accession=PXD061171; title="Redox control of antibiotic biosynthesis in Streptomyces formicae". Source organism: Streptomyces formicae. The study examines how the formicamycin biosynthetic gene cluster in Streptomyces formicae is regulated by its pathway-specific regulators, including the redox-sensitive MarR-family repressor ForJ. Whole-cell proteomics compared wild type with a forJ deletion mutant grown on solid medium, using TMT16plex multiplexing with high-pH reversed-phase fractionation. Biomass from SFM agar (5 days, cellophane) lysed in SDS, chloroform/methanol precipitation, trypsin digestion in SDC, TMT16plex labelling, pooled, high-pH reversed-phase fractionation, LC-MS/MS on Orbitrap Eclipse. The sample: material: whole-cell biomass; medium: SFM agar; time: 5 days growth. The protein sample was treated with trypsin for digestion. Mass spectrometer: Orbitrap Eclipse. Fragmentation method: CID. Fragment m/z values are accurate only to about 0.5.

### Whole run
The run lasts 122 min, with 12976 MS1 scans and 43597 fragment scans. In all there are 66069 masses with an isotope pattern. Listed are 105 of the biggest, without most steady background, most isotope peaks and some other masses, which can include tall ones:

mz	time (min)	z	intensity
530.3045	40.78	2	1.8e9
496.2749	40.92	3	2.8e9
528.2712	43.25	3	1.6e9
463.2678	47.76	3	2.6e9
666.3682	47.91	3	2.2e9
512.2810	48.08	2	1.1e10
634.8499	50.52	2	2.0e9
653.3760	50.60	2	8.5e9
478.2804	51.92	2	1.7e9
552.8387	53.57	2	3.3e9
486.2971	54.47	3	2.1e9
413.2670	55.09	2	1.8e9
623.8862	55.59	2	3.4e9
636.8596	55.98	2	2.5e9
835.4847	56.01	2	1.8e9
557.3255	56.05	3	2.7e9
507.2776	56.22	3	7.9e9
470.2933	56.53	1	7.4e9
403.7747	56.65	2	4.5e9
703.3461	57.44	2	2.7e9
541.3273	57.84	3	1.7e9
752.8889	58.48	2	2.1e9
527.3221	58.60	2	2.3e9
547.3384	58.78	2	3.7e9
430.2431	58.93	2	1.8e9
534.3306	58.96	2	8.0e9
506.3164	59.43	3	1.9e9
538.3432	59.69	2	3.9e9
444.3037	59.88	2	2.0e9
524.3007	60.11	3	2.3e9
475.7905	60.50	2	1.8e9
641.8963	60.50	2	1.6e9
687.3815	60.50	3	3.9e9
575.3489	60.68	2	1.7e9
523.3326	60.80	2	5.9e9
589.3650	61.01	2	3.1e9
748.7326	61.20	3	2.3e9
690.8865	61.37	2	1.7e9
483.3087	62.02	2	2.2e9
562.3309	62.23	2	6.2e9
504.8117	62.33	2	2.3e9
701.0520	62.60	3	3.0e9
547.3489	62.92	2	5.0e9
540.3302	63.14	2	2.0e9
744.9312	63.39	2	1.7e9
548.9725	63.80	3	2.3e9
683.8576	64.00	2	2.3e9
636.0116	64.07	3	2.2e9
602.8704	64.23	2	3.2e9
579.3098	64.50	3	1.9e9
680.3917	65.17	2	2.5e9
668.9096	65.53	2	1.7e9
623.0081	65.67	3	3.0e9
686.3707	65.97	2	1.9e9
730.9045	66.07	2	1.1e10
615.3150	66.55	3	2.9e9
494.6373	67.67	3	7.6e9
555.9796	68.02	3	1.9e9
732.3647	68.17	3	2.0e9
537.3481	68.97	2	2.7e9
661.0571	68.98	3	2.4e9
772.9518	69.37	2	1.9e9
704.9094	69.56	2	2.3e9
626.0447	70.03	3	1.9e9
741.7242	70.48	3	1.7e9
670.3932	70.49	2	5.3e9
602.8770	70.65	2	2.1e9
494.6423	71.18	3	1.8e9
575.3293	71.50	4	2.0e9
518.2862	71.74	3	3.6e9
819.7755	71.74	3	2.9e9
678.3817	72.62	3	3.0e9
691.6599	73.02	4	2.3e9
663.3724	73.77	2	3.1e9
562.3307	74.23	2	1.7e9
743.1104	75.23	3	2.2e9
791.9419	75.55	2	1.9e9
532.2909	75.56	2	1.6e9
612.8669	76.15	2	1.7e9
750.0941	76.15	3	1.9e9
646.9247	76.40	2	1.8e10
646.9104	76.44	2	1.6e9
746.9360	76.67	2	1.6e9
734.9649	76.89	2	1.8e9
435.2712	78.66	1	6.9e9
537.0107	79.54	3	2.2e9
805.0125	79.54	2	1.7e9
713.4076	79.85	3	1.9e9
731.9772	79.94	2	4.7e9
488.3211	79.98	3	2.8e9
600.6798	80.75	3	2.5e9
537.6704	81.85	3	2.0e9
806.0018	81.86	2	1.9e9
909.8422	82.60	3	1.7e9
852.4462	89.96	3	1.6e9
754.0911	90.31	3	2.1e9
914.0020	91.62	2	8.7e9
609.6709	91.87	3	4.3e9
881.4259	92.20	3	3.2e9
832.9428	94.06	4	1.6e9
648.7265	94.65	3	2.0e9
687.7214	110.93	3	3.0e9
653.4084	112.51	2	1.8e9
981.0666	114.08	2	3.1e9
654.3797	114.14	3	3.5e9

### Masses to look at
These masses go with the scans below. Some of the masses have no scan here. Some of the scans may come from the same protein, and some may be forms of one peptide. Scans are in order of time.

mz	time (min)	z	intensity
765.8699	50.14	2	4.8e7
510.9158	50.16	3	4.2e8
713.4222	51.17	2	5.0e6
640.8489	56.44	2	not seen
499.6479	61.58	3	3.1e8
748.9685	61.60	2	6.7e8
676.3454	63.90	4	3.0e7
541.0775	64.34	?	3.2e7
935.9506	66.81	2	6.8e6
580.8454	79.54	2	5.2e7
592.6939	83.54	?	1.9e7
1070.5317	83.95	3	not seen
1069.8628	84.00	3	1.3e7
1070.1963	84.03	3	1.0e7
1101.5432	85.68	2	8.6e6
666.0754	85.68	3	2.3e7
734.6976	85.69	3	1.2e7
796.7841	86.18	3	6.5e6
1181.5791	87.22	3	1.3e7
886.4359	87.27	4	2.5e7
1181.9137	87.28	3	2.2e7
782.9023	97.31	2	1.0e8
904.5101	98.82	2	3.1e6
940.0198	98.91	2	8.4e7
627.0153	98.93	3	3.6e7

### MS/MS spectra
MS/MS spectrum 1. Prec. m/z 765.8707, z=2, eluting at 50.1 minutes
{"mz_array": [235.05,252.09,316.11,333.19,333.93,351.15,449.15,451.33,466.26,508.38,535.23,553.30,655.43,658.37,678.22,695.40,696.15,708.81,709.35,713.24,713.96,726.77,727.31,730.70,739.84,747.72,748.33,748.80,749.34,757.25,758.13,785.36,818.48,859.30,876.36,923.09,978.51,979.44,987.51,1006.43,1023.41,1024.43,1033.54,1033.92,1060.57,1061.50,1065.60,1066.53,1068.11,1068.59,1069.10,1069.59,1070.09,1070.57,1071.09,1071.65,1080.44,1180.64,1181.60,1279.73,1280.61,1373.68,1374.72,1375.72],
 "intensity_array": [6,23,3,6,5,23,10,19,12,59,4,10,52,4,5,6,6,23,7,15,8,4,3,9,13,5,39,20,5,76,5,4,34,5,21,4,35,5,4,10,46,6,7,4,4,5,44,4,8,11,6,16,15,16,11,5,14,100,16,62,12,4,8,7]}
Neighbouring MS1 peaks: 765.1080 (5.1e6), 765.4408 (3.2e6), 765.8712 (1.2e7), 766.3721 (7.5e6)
First choice: NHVDSC(+57.02)YFGK(+304.21)
Assignment confidence: 99%
Fragment annotation: 235.05 = b2-NH3, 252.09 = b2, 333.19 = b3-H2O, 351.15 = b3, 449.15 = b4-NH3, 451.33 = y1, 466.26 = b4, 508.38 = y2, 535.23 = b5-H2O, 553.30 = b5, 655.43 = y3, 695.40 = b6-H2O, 708.81 = y9^2, 713.24 = b6, 757.25 = prec-H2O^2, 818.48 = y4, 859.30 = b7-NH3, 876.36 = b7, 978.51 = y5, 979.44 = y5+i, 1006.43 = b8-NH3, 1023.41 = b8, 1024.43 = b8+i, 1065.60 = y6, 1066.53 = y6+i, 1080.44 = b9, 1180.64 = y7, 1181.60 = y7+i, 1279.73 = y8, 1280.61 = y8+i

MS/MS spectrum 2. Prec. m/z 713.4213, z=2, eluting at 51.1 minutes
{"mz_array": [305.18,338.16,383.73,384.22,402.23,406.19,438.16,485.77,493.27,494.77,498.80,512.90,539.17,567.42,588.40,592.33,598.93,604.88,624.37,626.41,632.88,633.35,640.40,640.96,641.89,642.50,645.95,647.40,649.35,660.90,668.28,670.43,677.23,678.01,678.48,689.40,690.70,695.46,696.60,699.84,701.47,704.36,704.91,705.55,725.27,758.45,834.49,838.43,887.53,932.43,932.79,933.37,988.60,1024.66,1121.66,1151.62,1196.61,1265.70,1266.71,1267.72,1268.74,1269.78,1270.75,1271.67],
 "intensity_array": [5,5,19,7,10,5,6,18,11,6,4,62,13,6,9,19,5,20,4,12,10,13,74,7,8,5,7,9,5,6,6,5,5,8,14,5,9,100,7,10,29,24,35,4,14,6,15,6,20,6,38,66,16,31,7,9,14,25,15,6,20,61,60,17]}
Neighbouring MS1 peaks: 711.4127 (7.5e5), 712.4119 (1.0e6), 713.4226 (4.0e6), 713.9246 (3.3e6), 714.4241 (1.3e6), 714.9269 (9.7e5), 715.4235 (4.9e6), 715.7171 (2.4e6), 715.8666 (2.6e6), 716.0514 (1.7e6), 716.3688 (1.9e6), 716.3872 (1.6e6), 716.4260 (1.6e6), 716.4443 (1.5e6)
First choice: (+304.21)-GMVK(+304.21)PSAQ
Assignment confidence: 99%
Fragment annotation: 305.18 = y3, 384.22 = y4-H2O, 402.23 = y4, 493.27 = b2, 512.90 = b4^2, 592.33 = b3, 604.88 = b6^2, 640.40 = b7^2, 704.36 = prec-H2O^2, 834.49 = y5, 933.37 = y6, 1024.66 = b4, 1121.66 = b5

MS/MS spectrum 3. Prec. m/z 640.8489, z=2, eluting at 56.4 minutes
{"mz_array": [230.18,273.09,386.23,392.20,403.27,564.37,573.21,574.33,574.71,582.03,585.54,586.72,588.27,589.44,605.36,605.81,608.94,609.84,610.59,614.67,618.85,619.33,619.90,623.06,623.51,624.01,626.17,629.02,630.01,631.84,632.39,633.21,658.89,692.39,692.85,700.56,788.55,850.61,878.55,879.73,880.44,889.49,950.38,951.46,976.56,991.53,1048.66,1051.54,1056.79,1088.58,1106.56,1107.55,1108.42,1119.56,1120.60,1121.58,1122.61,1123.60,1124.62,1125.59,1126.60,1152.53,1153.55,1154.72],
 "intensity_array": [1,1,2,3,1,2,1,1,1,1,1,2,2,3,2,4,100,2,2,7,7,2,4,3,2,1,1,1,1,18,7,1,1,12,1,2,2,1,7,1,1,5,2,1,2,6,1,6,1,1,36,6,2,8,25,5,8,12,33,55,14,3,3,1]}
First choice: (+304.21)-STAQWIDR
Assignment confidence: 99%
Fragment annotation: 392.20 = b1, 564.37 = b3, 589.44 = y4, 631.84 = prec-H2O^2, 692.39 = b4, 788.55 = y6, 878.55 = b5, 879.73 = b5+i, 889.49 = y7, 991.53 = b6, 1106.56 = b7, 1107.55 = b7+i

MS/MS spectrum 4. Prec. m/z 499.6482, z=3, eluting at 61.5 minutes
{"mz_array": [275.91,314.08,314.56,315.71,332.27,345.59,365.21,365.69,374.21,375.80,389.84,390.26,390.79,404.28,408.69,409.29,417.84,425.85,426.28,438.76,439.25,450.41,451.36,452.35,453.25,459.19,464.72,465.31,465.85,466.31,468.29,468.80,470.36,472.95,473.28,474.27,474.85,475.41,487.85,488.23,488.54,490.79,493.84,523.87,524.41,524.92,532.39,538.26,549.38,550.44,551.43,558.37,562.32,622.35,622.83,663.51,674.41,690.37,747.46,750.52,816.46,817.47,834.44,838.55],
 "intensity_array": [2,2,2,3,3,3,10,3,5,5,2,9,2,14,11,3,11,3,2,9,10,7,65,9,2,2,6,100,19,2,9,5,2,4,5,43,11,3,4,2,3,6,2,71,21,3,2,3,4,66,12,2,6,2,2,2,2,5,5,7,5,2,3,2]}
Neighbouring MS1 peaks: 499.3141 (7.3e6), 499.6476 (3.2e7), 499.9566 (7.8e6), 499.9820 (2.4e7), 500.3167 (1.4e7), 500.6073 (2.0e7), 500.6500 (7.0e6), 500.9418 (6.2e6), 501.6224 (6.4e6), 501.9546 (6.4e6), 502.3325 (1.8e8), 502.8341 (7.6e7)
First choice: (+304.21)-NQTVSLVK(+304.21)
Assignment confidence: 99%
Fragment annotation: 365.21 = b4-H2O^2, 375.80 = y4^2, 408.69 = b5-H2O^2, 417.84 = b5^2, 451.36 = y1, 452.35 = y1+i, 465.31 = b6-H2O^2, 474.27 = b6^2, 523.87 = b7^2, 550.44 = y2, 551.43 = y2+i, 663.51 = y3, 747.46 = b4, 750.52 = y4, 834.44 = b5

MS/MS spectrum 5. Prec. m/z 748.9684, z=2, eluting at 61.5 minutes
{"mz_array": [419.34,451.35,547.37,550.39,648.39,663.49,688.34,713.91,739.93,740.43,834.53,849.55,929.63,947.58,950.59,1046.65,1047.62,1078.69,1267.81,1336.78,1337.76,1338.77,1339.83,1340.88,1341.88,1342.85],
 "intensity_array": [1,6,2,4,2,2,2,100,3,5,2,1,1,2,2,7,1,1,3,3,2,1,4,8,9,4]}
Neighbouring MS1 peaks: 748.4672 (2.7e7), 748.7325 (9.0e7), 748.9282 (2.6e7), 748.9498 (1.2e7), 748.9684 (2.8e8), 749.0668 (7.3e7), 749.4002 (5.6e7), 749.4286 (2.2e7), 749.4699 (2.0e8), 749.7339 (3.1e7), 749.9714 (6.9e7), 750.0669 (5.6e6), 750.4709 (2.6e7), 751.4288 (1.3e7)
The same neutral mass as scan 4, at another charge and at about the same time. Shared peaks include that scan's b5, y1, y2 and y3.
First choice: (+304.21)-NQTVSLVK(+304.21)
Assignment confidence: 99%
Fragment annotation: 451.35 = y1, 547.37 = b2, 550.39 = y2, 648.39 = b3, 663.49 = y3, 739.93 = prec-H2O^2, 834.53 = b5, 929.63 = b6-H2O, 947.58 = b6, 950.59 = y6, 1046.65 = b7, 1047.62 = b7+i

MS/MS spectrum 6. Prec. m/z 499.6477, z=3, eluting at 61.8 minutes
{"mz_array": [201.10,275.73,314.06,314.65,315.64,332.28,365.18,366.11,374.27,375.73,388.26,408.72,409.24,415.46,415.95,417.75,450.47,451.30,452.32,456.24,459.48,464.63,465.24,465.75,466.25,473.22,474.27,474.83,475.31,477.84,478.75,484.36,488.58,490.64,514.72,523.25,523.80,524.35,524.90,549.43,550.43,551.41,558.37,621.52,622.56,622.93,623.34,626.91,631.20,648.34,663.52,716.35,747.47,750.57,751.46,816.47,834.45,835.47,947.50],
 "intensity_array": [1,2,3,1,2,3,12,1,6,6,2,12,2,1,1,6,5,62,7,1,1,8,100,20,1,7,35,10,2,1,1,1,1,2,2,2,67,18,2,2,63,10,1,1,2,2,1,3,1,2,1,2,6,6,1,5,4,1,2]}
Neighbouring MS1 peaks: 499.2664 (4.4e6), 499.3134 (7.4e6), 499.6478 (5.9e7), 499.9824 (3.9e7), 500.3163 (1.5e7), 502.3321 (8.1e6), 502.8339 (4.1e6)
Same neutral mass as scan 5, at another charge and at about the same time. Shared peaks include that scan's b5, b6, y1 and y2.
First choice: (+304.21)-NQTVSLVK(+304.21)
Assignment confidence: 99%
Fragment annotation: 332.28 = y3^2, 365.18 = b4-H2O^2, 374.27 = b4^2, 375.73 = y4^2, 408.72 = b5-H2O^2, 417.75 = b5^2, 451.30 = y1, 452.32 = y1+i, 465.24 = b6-H2O^2, 474.27 = b6^2, 523.80 = b7^2, 550.43 = y2, 551.41 = y2+i, 747.47 = b4, 750.57 = y4, 751.46 = y4+i, 816.47 = b5-H2O, 834.45 = b5, 835.47 = b5+i, 947.50 = b6

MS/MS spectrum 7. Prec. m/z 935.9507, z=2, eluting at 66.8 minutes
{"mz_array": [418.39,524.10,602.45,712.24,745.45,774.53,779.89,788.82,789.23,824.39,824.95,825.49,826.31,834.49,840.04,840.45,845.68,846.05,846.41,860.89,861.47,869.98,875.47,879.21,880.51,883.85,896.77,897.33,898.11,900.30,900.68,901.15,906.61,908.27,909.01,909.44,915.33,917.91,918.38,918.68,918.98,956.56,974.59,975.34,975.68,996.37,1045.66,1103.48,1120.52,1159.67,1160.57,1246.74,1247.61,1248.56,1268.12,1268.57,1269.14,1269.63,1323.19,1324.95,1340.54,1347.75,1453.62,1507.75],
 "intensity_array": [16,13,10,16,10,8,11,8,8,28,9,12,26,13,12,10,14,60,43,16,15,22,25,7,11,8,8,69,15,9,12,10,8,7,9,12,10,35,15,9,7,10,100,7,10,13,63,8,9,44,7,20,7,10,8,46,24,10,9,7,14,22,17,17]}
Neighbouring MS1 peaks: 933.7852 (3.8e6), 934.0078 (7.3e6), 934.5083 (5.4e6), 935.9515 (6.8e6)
First choice: (+304.21)-LLADGTVANSTC(+57.02)C(+57.02)AN
Assignment confidence: 99%
Fragment annotation: 418.39 = b1, 524.10 = y4, 602.45 = b3, 712.24 = y6, 774.53 = b5, 826.31 = y7, 875.47 = b6, 879.21 = y8-H2O, 897.33 = y8, 956.56 = b7-H2O, 974.59 = b7, 996.37 = y9, 1045.66 = b8, 1159.67 = b9, 1160.57 = b9+i, 1246.74 = b10, 1247.61 = b10+i, 1340.54 = y13, 1347.75 = b11, 1453.62 = y14, 1507.75 = b12

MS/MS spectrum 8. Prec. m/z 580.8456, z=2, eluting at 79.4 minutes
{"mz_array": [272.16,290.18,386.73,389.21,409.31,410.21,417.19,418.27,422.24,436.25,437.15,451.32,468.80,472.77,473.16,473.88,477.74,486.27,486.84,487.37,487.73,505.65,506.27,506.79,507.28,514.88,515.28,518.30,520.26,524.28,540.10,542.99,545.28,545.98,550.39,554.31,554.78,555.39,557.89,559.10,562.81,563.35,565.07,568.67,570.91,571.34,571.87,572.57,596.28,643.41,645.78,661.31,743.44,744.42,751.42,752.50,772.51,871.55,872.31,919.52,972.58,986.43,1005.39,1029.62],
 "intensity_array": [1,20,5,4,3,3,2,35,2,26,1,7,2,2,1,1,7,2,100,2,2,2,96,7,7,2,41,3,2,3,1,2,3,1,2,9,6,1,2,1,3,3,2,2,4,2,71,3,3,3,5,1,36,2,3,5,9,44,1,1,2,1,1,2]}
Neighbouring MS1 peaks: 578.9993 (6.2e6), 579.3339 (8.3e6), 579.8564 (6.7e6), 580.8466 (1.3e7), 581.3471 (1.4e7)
First choice: (+304.21)-IPQEVTGL
Assignment confidence: 99%
Fragment annotation: 290.18 = y3, 389.21 = y4, 418.27 = b1, 487.37 = a2, 515.28 = b2, 518.30 = y5, 571.87 = prec-H2O^2, 643.41 = b3, 743.44 = y7, 772.51 = b4, 871.55 = b5, 972.58 = b6, 1029.62 = b7

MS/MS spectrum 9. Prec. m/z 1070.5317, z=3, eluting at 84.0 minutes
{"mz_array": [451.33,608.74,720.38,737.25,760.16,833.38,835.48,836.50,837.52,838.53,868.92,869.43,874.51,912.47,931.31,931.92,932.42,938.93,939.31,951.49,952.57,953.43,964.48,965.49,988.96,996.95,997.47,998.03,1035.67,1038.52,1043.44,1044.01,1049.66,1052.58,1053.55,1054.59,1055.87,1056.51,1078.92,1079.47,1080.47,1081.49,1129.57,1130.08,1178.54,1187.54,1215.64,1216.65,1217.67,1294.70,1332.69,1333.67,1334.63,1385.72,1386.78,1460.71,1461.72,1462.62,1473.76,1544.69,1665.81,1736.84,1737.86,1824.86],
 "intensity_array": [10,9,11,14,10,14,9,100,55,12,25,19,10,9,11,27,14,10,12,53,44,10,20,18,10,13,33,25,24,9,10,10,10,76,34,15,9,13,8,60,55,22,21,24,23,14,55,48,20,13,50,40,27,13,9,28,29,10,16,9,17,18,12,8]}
First choice: (+304.21)-GGGPFDEDPGVQ(+0.98)GFASGLYTDPNSSK(+304.21) with an M+1 precursor
Assignment confidence: 85%
Other contenders: something else (prob. 15%)
Fragment annotation: 451.33 = y1, 720.38 = b5, 760.16 = b13^2, 833.38 = b14^2, 835.48 = b6, 836.50 = y5, 837.52 = y5+i, 868.92 = b15^2, 874.51 = y14^2, 912.47 = b16^2, 931.92 = b17-H2O^2, 939.31 = y15^2, 951.49 = y6, 964.48 = b7, 997.47 = b18^2, 1052.58 = y7, 1053.55 = y7+i, 1056.51 = y18-H2O^2, 1078.92 = b19^2, 1079.47 = b8, 1129.57 = b20^2, 1187.54 = y20^2 or b21^2, 1215.64 = y8, 1216.65 = y8+i, 1332.69 = b11, 1333.67 = b11+i, 1385.72 = y10, 1386.78 = y10+i, 1461.72 = b12, 1462.62 = b12+i, 1665.81 = b14, 1736.84 = b15, 1737.86 = b15+i

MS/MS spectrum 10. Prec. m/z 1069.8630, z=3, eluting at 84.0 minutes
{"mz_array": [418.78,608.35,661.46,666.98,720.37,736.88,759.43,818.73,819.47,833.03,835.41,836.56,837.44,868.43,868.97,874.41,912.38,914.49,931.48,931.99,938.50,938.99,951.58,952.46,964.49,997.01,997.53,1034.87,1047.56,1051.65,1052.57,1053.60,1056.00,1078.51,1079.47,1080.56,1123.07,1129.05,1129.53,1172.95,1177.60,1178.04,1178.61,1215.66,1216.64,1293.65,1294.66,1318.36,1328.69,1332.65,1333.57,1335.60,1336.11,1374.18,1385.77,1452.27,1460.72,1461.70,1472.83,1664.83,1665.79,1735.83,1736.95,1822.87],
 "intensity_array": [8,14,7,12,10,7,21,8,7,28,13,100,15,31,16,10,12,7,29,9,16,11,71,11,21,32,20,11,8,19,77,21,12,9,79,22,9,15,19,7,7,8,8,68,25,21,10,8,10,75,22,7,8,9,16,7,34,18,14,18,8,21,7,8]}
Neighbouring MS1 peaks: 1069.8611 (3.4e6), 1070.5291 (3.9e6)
First choice: (+304.21)-GGGPFDEDPGVQGFASGLYTDPNSSK(+304.21)
Assignment confidence: 99%
Fragment annotation: 608.35 = y3-NH3 or y8^2, 666.98 = b11^2, 720.37 = b5, 736.88 = y11^2, 759.43 = b13^2, 819.47 = y5-NH3, 833.03 = b14^2, 835.41 = b6, 836.56 = y5, 837.44 = y5+i, 868.43 = b15^2, 874.41 = y14^2, 912.38 = b16^2, 931.48 = b17-H2O^2, 938.50 = y15^2, 951.58 = y6, 952.46 = y6+i, 964.49 = b7, 997.01 = b18^2, 1052.57 = y7, 1053.60 = y7+i, 1078.51 = b19^2, 1079.47 = b8, 1080.56 = b8+i, 1129.53 = b20^2, 1177.60 = b21-H2O^2, 1215.66 = y8, 1216.64 = y8+i, 1318.36 = y22^2, 1328.69 = y9, 1332.65 = b11, 1333.57 = b11+i, 1336.11 = b24^2, 1385.77 = y10, 1460.72 = b12, 1461.70 = b12+i, 1472.83 = y11, 1664.83 = b14, 1665.79 = b14+i, 1735.83 = b15, 1736.95 = b15+i, 1822.87 = b16

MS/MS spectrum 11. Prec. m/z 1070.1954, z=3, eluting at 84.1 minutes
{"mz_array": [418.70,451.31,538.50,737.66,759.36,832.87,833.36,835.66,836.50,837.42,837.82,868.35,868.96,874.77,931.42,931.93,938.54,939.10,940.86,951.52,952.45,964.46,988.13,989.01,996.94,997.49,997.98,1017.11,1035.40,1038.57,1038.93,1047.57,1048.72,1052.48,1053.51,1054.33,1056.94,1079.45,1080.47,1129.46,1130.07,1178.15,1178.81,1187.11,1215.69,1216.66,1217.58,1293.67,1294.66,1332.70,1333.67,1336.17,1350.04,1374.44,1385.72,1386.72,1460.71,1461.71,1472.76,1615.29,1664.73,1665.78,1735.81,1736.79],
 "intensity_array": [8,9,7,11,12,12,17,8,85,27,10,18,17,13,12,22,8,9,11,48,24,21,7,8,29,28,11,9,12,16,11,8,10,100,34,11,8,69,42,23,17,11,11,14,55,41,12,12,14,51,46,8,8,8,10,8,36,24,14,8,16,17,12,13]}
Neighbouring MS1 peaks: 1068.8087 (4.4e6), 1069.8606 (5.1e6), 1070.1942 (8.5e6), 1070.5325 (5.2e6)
First choice: (+304.21)-GGGPFDEDPGVQGFASGLYTDPNSSK(+304.21) with an M+1 precursor
Assignment confidence: 80%
Other contenders: something else (prob. 20%)
Fragment annotation: 451.31 = y1, 538.50 = y2, 759.36 = b13^2, 833.36 = b14^2, 836.50 = y5, 837.42 = y5+i, 868.35 = b15^2, 874.77 = y14^2, 931.42 = b17-H2O^2, 938.54 = y15^2, 940.86 = b17^2, 951.52 = y6, 952.45 = y6+i, 964.46 = b7, 996.94 = b18^2, 1052.48 = y7, 1053.51 = y7+i, 1079.45 = b8, 1080.47 = b8+i, 1129.46 = b20^2, 1215.69 = y8, 1216.66 = y8+i, 1332.70 = b11, 1333.67 = b11+i, 1385.72 = y10, 1386.72 = y10+i, 1460.71 = b12, 1461.71 = b12+i, 1472.76 = y11, 1664.73 = b14, 1665.78 = b14+i, 1735.81 = b15, 1736.79 = b15+i

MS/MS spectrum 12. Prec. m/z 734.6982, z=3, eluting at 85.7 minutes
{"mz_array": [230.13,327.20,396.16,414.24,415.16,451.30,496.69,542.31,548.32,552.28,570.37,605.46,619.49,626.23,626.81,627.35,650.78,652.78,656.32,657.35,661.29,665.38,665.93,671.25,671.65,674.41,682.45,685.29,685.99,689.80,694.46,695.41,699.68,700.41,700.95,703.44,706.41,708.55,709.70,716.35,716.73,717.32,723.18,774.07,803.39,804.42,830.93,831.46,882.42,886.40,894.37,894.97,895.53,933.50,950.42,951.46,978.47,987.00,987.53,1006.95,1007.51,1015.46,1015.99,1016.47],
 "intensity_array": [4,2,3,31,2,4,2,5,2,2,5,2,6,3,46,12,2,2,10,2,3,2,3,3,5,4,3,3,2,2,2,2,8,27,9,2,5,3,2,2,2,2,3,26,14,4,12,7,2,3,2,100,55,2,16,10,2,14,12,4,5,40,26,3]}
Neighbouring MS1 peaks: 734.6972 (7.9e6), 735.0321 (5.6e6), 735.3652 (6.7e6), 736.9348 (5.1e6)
First choice: (+304.21)-VRSDDDFIFFNQPSGPG
Assignment confidence: 99%
Fragment annotation: 230.13 = y3, 396.16 = y5-H2O, 414.24 = y5, 415.16 = y5+i, 542.31 = y6, 570.37 = b7^2, 619.49 = a3, 626.81 = b8^2, 656.32 = y7, 657.35 = y7+i, 700.41 = b9^2, 774.07 = b10^2, 803.39 = y8, 804.42 = y8+i, 830.93 = b11^2, 894.97 = b12^2, 950.42 = y9, 951.46 = y9+i, 987.00 = b14^2, 1015.46 = b15^2

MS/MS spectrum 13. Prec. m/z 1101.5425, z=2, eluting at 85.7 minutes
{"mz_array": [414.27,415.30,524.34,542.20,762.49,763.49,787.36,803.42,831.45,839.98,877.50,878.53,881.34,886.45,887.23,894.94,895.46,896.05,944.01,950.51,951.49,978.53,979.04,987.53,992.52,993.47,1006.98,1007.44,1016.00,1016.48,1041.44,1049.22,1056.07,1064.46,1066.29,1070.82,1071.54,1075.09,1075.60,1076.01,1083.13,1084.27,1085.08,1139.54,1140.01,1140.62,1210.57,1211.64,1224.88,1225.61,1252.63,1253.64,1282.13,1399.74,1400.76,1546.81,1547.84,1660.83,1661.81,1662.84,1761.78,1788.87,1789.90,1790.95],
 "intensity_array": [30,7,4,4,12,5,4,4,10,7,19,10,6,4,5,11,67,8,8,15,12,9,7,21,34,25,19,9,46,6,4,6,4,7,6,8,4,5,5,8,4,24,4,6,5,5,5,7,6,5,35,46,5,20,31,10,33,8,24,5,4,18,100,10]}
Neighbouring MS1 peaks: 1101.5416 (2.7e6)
Same neutral mass as scan 12, in a different charge state and at about the same time. The peaks in common include scan 12's b12^2, y5, y6, y8 and y9.
First choice: (+304.21)-VRSDDDFIFFNQPSGPG
Assignment confidence: 99%
Fragment annotation: 414.27 = y5, 415.30 = y5+i, 524.34 = y6-H2O, 542.20 = y6, 762.49 = b4, 763.49 = b4+i, 803.42 = y8, 877.50 = b5, 878.53 = b5+i, 894.94 = b12^2, 950.51 = y9, 992.52 = b6, 993.47 = b6+i, 1139.54 = b7, 1210.57 = y11, 1252.63 = b8, 1399.74 = b9, 1546.81 = b10, 1660.83 = b11, 1788.87 = b12

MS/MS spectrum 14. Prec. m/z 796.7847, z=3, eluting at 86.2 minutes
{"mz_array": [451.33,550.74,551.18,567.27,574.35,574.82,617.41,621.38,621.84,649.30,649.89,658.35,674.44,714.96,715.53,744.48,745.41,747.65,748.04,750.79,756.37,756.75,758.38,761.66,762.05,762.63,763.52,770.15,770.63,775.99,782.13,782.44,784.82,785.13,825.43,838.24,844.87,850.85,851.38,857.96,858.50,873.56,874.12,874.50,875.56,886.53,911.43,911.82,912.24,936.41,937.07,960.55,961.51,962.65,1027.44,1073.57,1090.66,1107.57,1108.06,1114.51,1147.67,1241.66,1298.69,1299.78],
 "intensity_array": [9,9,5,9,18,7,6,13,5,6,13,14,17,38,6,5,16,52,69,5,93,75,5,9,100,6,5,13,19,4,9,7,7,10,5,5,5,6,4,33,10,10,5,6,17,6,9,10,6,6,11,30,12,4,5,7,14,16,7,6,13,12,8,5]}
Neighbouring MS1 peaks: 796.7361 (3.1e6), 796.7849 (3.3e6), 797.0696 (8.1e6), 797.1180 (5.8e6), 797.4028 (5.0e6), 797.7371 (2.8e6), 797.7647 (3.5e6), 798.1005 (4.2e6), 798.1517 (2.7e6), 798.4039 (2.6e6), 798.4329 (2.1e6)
First choice: (+304.21)-LATATLSQGPALSQAGTDLLR
Assignment confidence: 99%
Fragment annotation: 574.35 = b9^2, 617.41 = y5, 621.38 = y12^2, 649.89 = y13^2, 658.35 = b11^2, 674.44 = y6, 714.96 = b12^2, 744.48 = b5-H2O, 745.41 = y7, 758.38 = b13^2, 857.96 = b15^2, 873.56 = y8, 875.56 = b6, 886.53 = b16^2, 937.07 = b17^2, 960.55 = y9, 961.51 = y9+i, 1073.57 = y10, 1090.66 = b8, 1107.57 = b20^2, 1147.67 = b9, 1241.66 = y12, 1298.69 = y13, 1299.78 = y13+i

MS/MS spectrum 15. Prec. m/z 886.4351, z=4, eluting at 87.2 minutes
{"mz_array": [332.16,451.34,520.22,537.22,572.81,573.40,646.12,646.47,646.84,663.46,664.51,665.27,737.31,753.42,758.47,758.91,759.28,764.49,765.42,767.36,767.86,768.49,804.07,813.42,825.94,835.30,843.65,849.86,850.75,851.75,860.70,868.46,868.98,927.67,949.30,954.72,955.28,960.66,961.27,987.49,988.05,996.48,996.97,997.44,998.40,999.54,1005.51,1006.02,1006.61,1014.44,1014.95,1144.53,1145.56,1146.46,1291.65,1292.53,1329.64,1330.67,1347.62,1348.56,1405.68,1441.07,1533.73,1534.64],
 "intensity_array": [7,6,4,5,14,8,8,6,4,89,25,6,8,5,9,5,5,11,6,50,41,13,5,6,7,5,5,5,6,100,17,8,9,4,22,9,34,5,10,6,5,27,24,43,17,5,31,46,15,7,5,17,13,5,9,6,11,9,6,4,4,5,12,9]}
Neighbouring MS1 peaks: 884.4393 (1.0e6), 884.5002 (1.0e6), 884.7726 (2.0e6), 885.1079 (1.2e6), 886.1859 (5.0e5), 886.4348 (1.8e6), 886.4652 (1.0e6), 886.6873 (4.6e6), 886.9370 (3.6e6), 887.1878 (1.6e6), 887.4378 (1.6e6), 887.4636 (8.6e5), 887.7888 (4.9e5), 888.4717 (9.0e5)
First choice: (+304.21)-SDDDFIFFNQPSGPGVTYQSGGGTTPDK(+304.21)
Assignment confidence: 90%
Fragment annotation: 332.16 = y3^2, 451.34 = y1, 572.81 = b7^2, 663.46 = y3, 664.51 = y3+i, 737.31 = b4, 758.47 = y12^2, 764.49 = y4, 765.42 = y4+i, 767.36 = b10^2, 996.48 = y18-H2O^2, 997.44 = b6, 998.40 = b6+i, 1005.51 = y18^2, 1014.44 = b16^2, 1144.53 = b7, 1145.56 = b7+i, 1291.65 = b8, 1292.53 = b8+i, 1405.68 = b9, 1533.73 = b10, 1534.64 = b10+i

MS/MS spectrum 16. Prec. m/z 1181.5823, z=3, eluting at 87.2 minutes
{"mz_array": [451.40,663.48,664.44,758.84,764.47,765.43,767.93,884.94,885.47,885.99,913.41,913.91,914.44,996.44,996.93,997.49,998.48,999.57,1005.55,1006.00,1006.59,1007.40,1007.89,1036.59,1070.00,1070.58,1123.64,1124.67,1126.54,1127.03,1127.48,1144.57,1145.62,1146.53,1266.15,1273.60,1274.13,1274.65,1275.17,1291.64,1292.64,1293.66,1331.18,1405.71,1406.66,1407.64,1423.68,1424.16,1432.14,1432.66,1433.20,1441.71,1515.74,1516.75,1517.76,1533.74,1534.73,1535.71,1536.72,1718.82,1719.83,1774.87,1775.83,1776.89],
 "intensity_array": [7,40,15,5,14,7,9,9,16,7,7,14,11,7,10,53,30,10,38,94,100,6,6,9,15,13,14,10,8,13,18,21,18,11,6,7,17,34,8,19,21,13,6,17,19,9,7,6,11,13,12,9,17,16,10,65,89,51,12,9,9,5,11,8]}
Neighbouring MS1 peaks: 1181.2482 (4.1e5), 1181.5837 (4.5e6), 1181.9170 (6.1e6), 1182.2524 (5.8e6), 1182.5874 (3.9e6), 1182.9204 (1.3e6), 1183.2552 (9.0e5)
Same neutral mass as scan 15, in a different charge state and at about the same time. Recurring here: scan 15's b7, b8, b9, b10, y1, y3, y4 and y18^2.
First choice: (+304.21)-SDDDFIFFNQPSGPGVTYQSGGGTTPDK(+304.21)
Assignment confidence: 90%
Fragment annotation: 451.40 = y1, 663.48 = y3, 664.44 = y3+i, 764.47 = y4, 765.43 = y4+i, 884.94 = y15^2, 913.91 = y16^2, 996.44 = y18-H2O^2, 997.49 = b6, 998.48 = b6+i, 1006.00 = y18^2, 1036.59 = y8, 1070.00 = y19^2, 1123.64 = y9, 1124.67 = y9+i, 1127.03 = y20^2, 1144.57 = b7, 1145.62 = b7+i, 1291.64 = b8, 1405.71 = b9, 1515.74 = y12, 1533.74 = b10, 1774.87 = b13

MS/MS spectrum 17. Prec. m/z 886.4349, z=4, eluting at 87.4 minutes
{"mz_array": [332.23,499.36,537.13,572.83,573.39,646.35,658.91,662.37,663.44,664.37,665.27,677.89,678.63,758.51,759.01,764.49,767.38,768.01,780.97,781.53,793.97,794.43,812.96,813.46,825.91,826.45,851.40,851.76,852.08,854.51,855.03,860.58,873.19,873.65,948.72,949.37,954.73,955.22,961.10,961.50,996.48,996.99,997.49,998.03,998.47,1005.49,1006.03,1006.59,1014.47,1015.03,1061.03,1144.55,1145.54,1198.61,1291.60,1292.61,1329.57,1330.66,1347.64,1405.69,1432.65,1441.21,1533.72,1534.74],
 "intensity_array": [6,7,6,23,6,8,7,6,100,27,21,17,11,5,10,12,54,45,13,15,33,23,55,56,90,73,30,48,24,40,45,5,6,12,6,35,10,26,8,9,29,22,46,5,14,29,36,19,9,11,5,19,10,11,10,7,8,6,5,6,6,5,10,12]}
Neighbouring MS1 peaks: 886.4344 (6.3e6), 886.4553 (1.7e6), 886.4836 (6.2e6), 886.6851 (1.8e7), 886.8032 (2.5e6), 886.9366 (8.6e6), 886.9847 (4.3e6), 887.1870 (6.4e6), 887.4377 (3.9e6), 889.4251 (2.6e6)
The same precursor as scan 15 and at about the same time. Shared peaks include scan 15's b9, b10, b10^2, b16^2, y3, y3^2, y4 and y12^2.
First choice: (+304.21)-SDDDFIFFNQPSGPGVTYQSGGGTTPDK(+304.21)
Assignment confidence: 90%
Fragment annotation: 332.23 = y3^2, 499.36 = b6^2, 572.83 = b7^2, 663.44 = y3, 664.37 = y3+i, 758.51 = y12^2, 764.49 = y4, 767.38 = b10^2, 961.50 = y7-H2O, 996.48 = y18-H2O^2, 997.49 = b6, 1005.49 = y18^2 or b16-H2O^2, 1014.47 = b16^2, 1144.55 = b7, 1145.54 = b7+i, 1291.60 = b8, 1292.61 = b8+i, 1405.69 = b9, 1533.72 = b10

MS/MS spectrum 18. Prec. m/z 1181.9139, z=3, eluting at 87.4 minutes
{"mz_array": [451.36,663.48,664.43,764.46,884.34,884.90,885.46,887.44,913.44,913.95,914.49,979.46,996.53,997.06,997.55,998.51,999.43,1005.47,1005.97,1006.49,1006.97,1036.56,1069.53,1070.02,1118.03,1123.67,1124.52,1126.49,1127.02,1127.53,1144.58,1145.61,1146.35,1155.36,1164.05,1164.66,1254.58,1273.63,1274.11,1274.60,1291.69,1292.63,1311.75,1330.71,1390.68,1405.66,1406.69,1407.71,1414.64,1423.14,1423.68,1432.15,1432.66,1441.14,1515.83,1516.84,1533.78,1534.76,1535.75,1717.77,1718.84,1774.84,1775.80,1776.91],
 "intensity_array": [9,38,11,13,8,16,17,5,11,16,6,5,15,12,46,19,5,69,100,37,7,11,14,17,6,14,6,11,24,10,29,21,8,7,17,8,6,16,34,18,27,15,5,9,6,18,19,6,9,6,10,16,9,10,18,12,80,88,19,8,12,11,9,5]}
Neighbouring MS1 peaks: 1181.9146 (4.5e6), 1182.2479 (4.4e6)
First choice: (+304.21)-SDDDFIFFNQPSGPGVTYQSGGGTTPDK(+304.21) with an M+1 precursor
Assignment confidence: 70%
Other contenders: (+304.21)-SDDDFIFFN(+0.98)QPSGPGVTYQSGGGTTPDK(+304.21) (prob. 20%); (+304.21)-SDDDFIFFNQ(+0.98)PSGPGVTYQSGGGTTPDK(+304.21) (prob. 5%)
The extra dalton could be deamidation or an isotope peak.
Fragment annotation (top candidate): 451.36 = y1, 663.48 = y3, 664.43 = y3+i, 764.46 = y4, 884.90 = y15^2, 913.95 = y16^2, 996.53 = y18-H2O^2, 997.55 = b6, 998.51 = b6+i, 1005.97 = y18^2, 1036.56 = y8, 1070.02 = y19^2, 1123.67 = y9, 1124.52 = y9+i, 1127.02 = y20^2, 1144.58 = b7, 1145.61 = b7+i, 1291.69 = b8, 1292.63 = b8+i, 1405.66 = b9, 1406.69 = b9+i, 1414.64 = y11, 1441.14 = b25^2, 1515.83 = y12, 1516.84 = y12+i, 1533.78 = b10, 1534.76 = b10+i, 1717.77 = b12, 1774.84 = b13, 1775.80 = b13+i

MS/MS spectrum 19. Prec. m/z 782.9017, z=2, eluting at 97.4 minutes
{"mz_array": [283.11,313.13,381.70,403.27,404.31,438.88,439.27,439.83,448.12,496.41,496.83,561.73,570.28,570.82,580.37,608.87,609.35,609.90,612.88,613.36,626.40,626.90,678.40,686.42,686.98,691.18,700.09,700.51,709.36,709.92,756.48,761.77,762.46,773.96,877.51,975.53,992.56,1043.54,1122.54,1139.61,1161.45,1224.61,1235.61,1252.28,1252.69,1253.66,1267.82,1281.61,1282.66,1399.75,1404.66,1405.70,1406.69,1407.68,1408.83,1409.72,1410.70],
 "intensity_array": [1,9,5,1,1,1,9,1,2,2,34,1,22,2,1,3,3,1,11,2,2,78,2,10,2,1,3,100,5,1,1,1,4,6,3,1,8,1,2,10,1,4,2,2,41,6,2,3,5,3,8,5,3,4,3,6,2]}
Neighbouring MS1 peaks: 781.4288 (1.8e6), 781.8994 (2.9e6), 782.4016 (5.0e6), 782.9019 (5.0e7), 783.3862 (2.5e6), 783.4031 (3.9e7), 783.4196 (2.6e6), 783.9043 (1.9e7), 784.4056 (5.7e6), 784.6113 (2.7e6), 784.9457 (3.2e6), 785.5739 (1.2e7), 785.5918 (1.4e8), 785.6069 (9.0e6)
Relative to scan 13, the neutral mass is about 637.28 Da lighter. Shared peaks include scan 13's b4, b5, b6, b7, b8 and b9. Moved by the same mass: that scan's y9 to 313.13 (y2 here).
First choice: (+304.21)-VRSDDDFIFF
Assignment confidence: 99%
Fragment annotation: 313.13 = y2, 439.27 = b5^2, 496.83 = b6^2, 570.28 = b7^2, 626.90 = b8^2, 700.51 = b9^2, 762.46 = b4, 773.96 = prec-H2O^2, 877.51 = b5, 992.56 = b6, 1122.54 = b7-NH3, 1139.61 = b7, 1224.61 = a8, 1235.61 = b8-NH3, 1252.69 = b8, 1253.66 = b8+i, 1399.75 = b9

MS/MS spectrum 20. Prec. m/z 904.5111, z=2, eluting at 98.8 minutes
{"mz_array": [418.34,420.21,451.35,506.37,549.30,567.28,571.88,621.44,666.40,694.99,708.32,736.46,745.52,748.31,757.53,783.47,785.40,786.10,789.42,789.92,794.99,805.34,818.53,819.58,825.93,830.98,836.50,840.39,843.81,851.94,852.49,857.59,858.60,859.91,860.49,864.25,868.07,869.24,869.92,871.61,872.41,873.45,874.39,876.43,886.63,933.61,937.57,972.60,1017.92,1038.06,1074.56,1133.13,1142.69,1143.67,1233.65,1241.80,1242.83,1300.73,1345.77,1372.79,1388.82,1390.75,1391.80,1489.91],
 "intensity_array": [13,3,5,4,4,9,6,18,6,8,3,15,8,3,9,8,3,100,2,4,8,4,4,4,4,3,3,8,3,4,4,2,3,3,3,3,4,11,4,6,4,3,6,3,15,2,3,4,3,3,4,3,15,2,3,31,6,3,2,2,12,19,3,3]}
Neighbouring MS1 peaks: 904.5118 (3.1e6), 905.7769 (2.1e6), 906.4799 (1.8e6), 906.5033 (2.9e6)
Compared with scan 8, the neutral mass is about 647.33 Da heavier. Recurring here: that scan's b1, b5 and b6. Shifted by that mass: scan 8's y3 to 937.57 (y9 here), y7 to 1390.75 (y13 here).
First choice: (+304.21)-IPQEVTGLVFTVNS
Assignment confidence: 99%
Fragment annotation: 418.34 = b1, 420.21 = y4, 549.30 = y5-H2O, 567.28 = y5, 666.40 = y6, 818.53 = y8-H2O, 836.50 = y8, 871.61 = b5, 872.41 = b5+i, 937.57 = y9, 972.60 = b6, 1142.69 = b8, 1143.67 = b8+i, 1241.80 = b9, 1242.83 = b9+i, 1372.79 = y13-H2O, 1388.82 = b10, 1390.75 = y13, 1391.80 = y13+i, 1489.91 = b11

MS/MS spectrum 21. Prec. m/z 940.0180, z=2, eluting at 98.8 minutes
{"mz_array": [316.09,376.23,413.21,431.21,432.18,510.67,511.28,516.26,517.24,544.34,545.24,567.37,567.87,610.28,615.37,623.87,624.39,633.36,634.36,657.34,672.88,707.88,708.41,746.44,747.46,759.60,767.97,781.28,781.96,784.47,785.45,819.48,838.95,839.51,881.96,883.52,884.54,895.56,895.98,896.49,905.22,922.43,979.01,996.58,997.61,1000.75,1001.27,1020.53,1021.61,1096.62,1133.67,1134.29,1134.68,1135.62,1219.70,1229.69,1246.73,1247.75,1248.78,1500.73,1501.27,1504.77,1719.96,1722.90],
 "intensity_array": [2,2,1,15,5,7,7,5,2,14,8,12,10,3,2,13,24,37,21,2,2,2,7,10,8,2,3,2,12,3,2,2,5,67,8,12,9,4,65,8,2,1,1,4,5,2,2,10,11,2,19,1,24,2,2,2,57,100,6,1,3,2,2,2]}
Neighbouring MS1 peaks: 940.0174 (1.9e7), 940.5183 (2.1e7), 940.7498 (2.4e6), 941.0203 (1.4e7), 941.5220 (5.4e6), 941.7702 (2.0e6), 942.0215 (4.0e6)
First choice: (+304.21)-AGTSYVHLLPAFDIA
Assignment confidence: 99%
Fragment annotation: 376.23 = b1, 516.26 = b3-H2O, 517.24 = b3-H2O+i, 567.37 = b8^2, 615.37 = y6-H2O, 623.87 = b9^2, 633.36 = y6, 746.44 = y7, 784.47 = b5, 838.95 = b13^2, 883.52 = b6, 895.98 = b14^2, 996.58 = y9, 1020.53 = b7, 1133.67 = b8, 1229.69 = b9-NH3, 1246.73 = b9

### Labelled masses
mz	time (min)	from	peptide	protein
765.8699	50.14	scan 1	NHVDSC(+57.02)YFGK(+304.21)	Tellurium resistance protein TerD (A0A291Q5E9)
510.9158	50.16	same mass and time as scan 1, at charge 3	NHVDSC(+57.02)YFGK(+304.21)	Tellurium resistance protein TerD (A0A291Q5E9)
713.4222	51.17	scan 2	(+304.21)-GMVK(+304.21)PSAQ	Tellurium resistance protein TerD (A0A291Q5E9)
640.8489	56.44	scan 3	(+304.21)-STAQWIDR	Neopullulanase / Maltodextrin glucosidase (A0A291Q692)
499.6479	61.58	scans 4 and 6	(+304.21)-NQTVSLVK(+304.21)	Tellurium resistance protein TerD (A0A291Q5E9)
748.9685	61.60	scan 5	(+304.21)-NQTVSLVK(+304.21)	Tellurium resistance protein TerD (A0A291Q5E9)
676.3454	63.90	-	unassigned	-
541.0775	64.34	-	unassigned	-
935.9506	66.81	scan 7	(+304.21)-LLADGTVANSTC(+57.02)C(+57.02)AN	Neopullulanase / Maltodextrin glucosidase (A0A291Q692)
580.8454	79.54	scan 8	(+304.21)-IPQEVTGL	Tellurium resistance protein TerD (A0A291Q5E9)
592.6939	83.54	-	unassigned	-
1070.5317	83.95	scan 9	(+304.21)-GGGPFDEDPGVQ(+0.98)GFASGLYTDPNSSK(+304.21) with an M+1 precursor	Neopullulanase / Maltodextrin glucosidase (A0A291Q692)
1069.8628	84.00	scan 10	(+304.21)-GGGPFDEDPGVQGFASGLYTDPNSSK(+304.21)	Neopullulanase / Maltodextrin glucosidase (A0A291Q692)
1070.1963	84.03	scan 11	(+304.21)-GGGPFDEDPGVQGFASGLYTDPNSSK(+304.21) with an M+1 precursor (uncertain)	Neopullulanase / Maltodextrin glucosidase (A0A291Q692), if the peptide is right
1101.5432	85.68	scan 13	(+304.21)-VRSDDDFIFFNQPSGPG	Tellurium resistance protein TerD (A0A291Q5E9)
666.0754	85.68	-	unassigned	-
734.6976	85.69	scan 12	(+304.21)-VRSDDDFIFFNQPSGPG	Tellurium resistance protein TerD (A0A291Q5E9)
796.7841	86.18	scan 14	(+304.21)-LATATLSQGPALSQAGTDLLR	Neopullulanase / Maltodextrin glucosidase (A0A291Q692)
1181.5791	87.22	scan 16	(+304.21)-SDDDFIFFNQPSGPGVTYQSGGGTTPDK(+304.21)	Tellurium resistance protein TerD (A0A291Q5E9)
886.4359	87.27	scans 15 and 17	(+304.21)-SDDDFIFFNQPSGPGVTYQSGGGTTPDK(+304.21)	Tellurium resistance protein TerD (A0A291Q5E9)
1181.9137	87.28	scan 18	(+304.21)-SDDDFIFFNQPSGPGVTYQSGGGTTPDK(+304.21) with an M+1 precursor (uncertain)	Tellurium resistance protein TerD (A0A291Q5E9)
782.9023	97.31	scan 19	(+304.21)-VRSDDDFIFF	Tellurium resistance protein TerD (A0A291Q5E9)
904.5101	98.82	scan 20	(+304.21)-IPQEVTGLVFTVNS	Tellurium resistance protein TerD (A0A291Q5E9)
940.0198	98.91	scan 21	(+304.21)-AGTSYVHLLPAFDIA	Neopullulanase / Maltodextrin glucosidase (A0A291Q692)
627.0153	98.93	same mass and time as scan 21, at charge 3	(+304.21)-AGTSYVHLLPAFDIA	Neopullulanase / Maltodextrin glucosidase (A0A291Q692)

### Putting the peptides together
- Scans 1, 2, 4, 5, 6, 8, 12, 13, 15, 16, 17, 18, 19 and 20: 8 peptides of Tellurium resistance protein TerD (KY5_1814, A0A291Q5E9). These scans cover residues 40-69, 238-245, 283-292, 325-338 and 406-413 of its 415 residues.
- Scans 3, 7, 9, 10, 14 and 21: 5 peptides of Neopullulanase / Maltodextrin glucosidase (KY5_2221c, A0A291Q692). These scans cover residues 49-56, 339-353, 466-480, 587-612 and 710-730 of its 906 residues. Scan 11 may belong here too.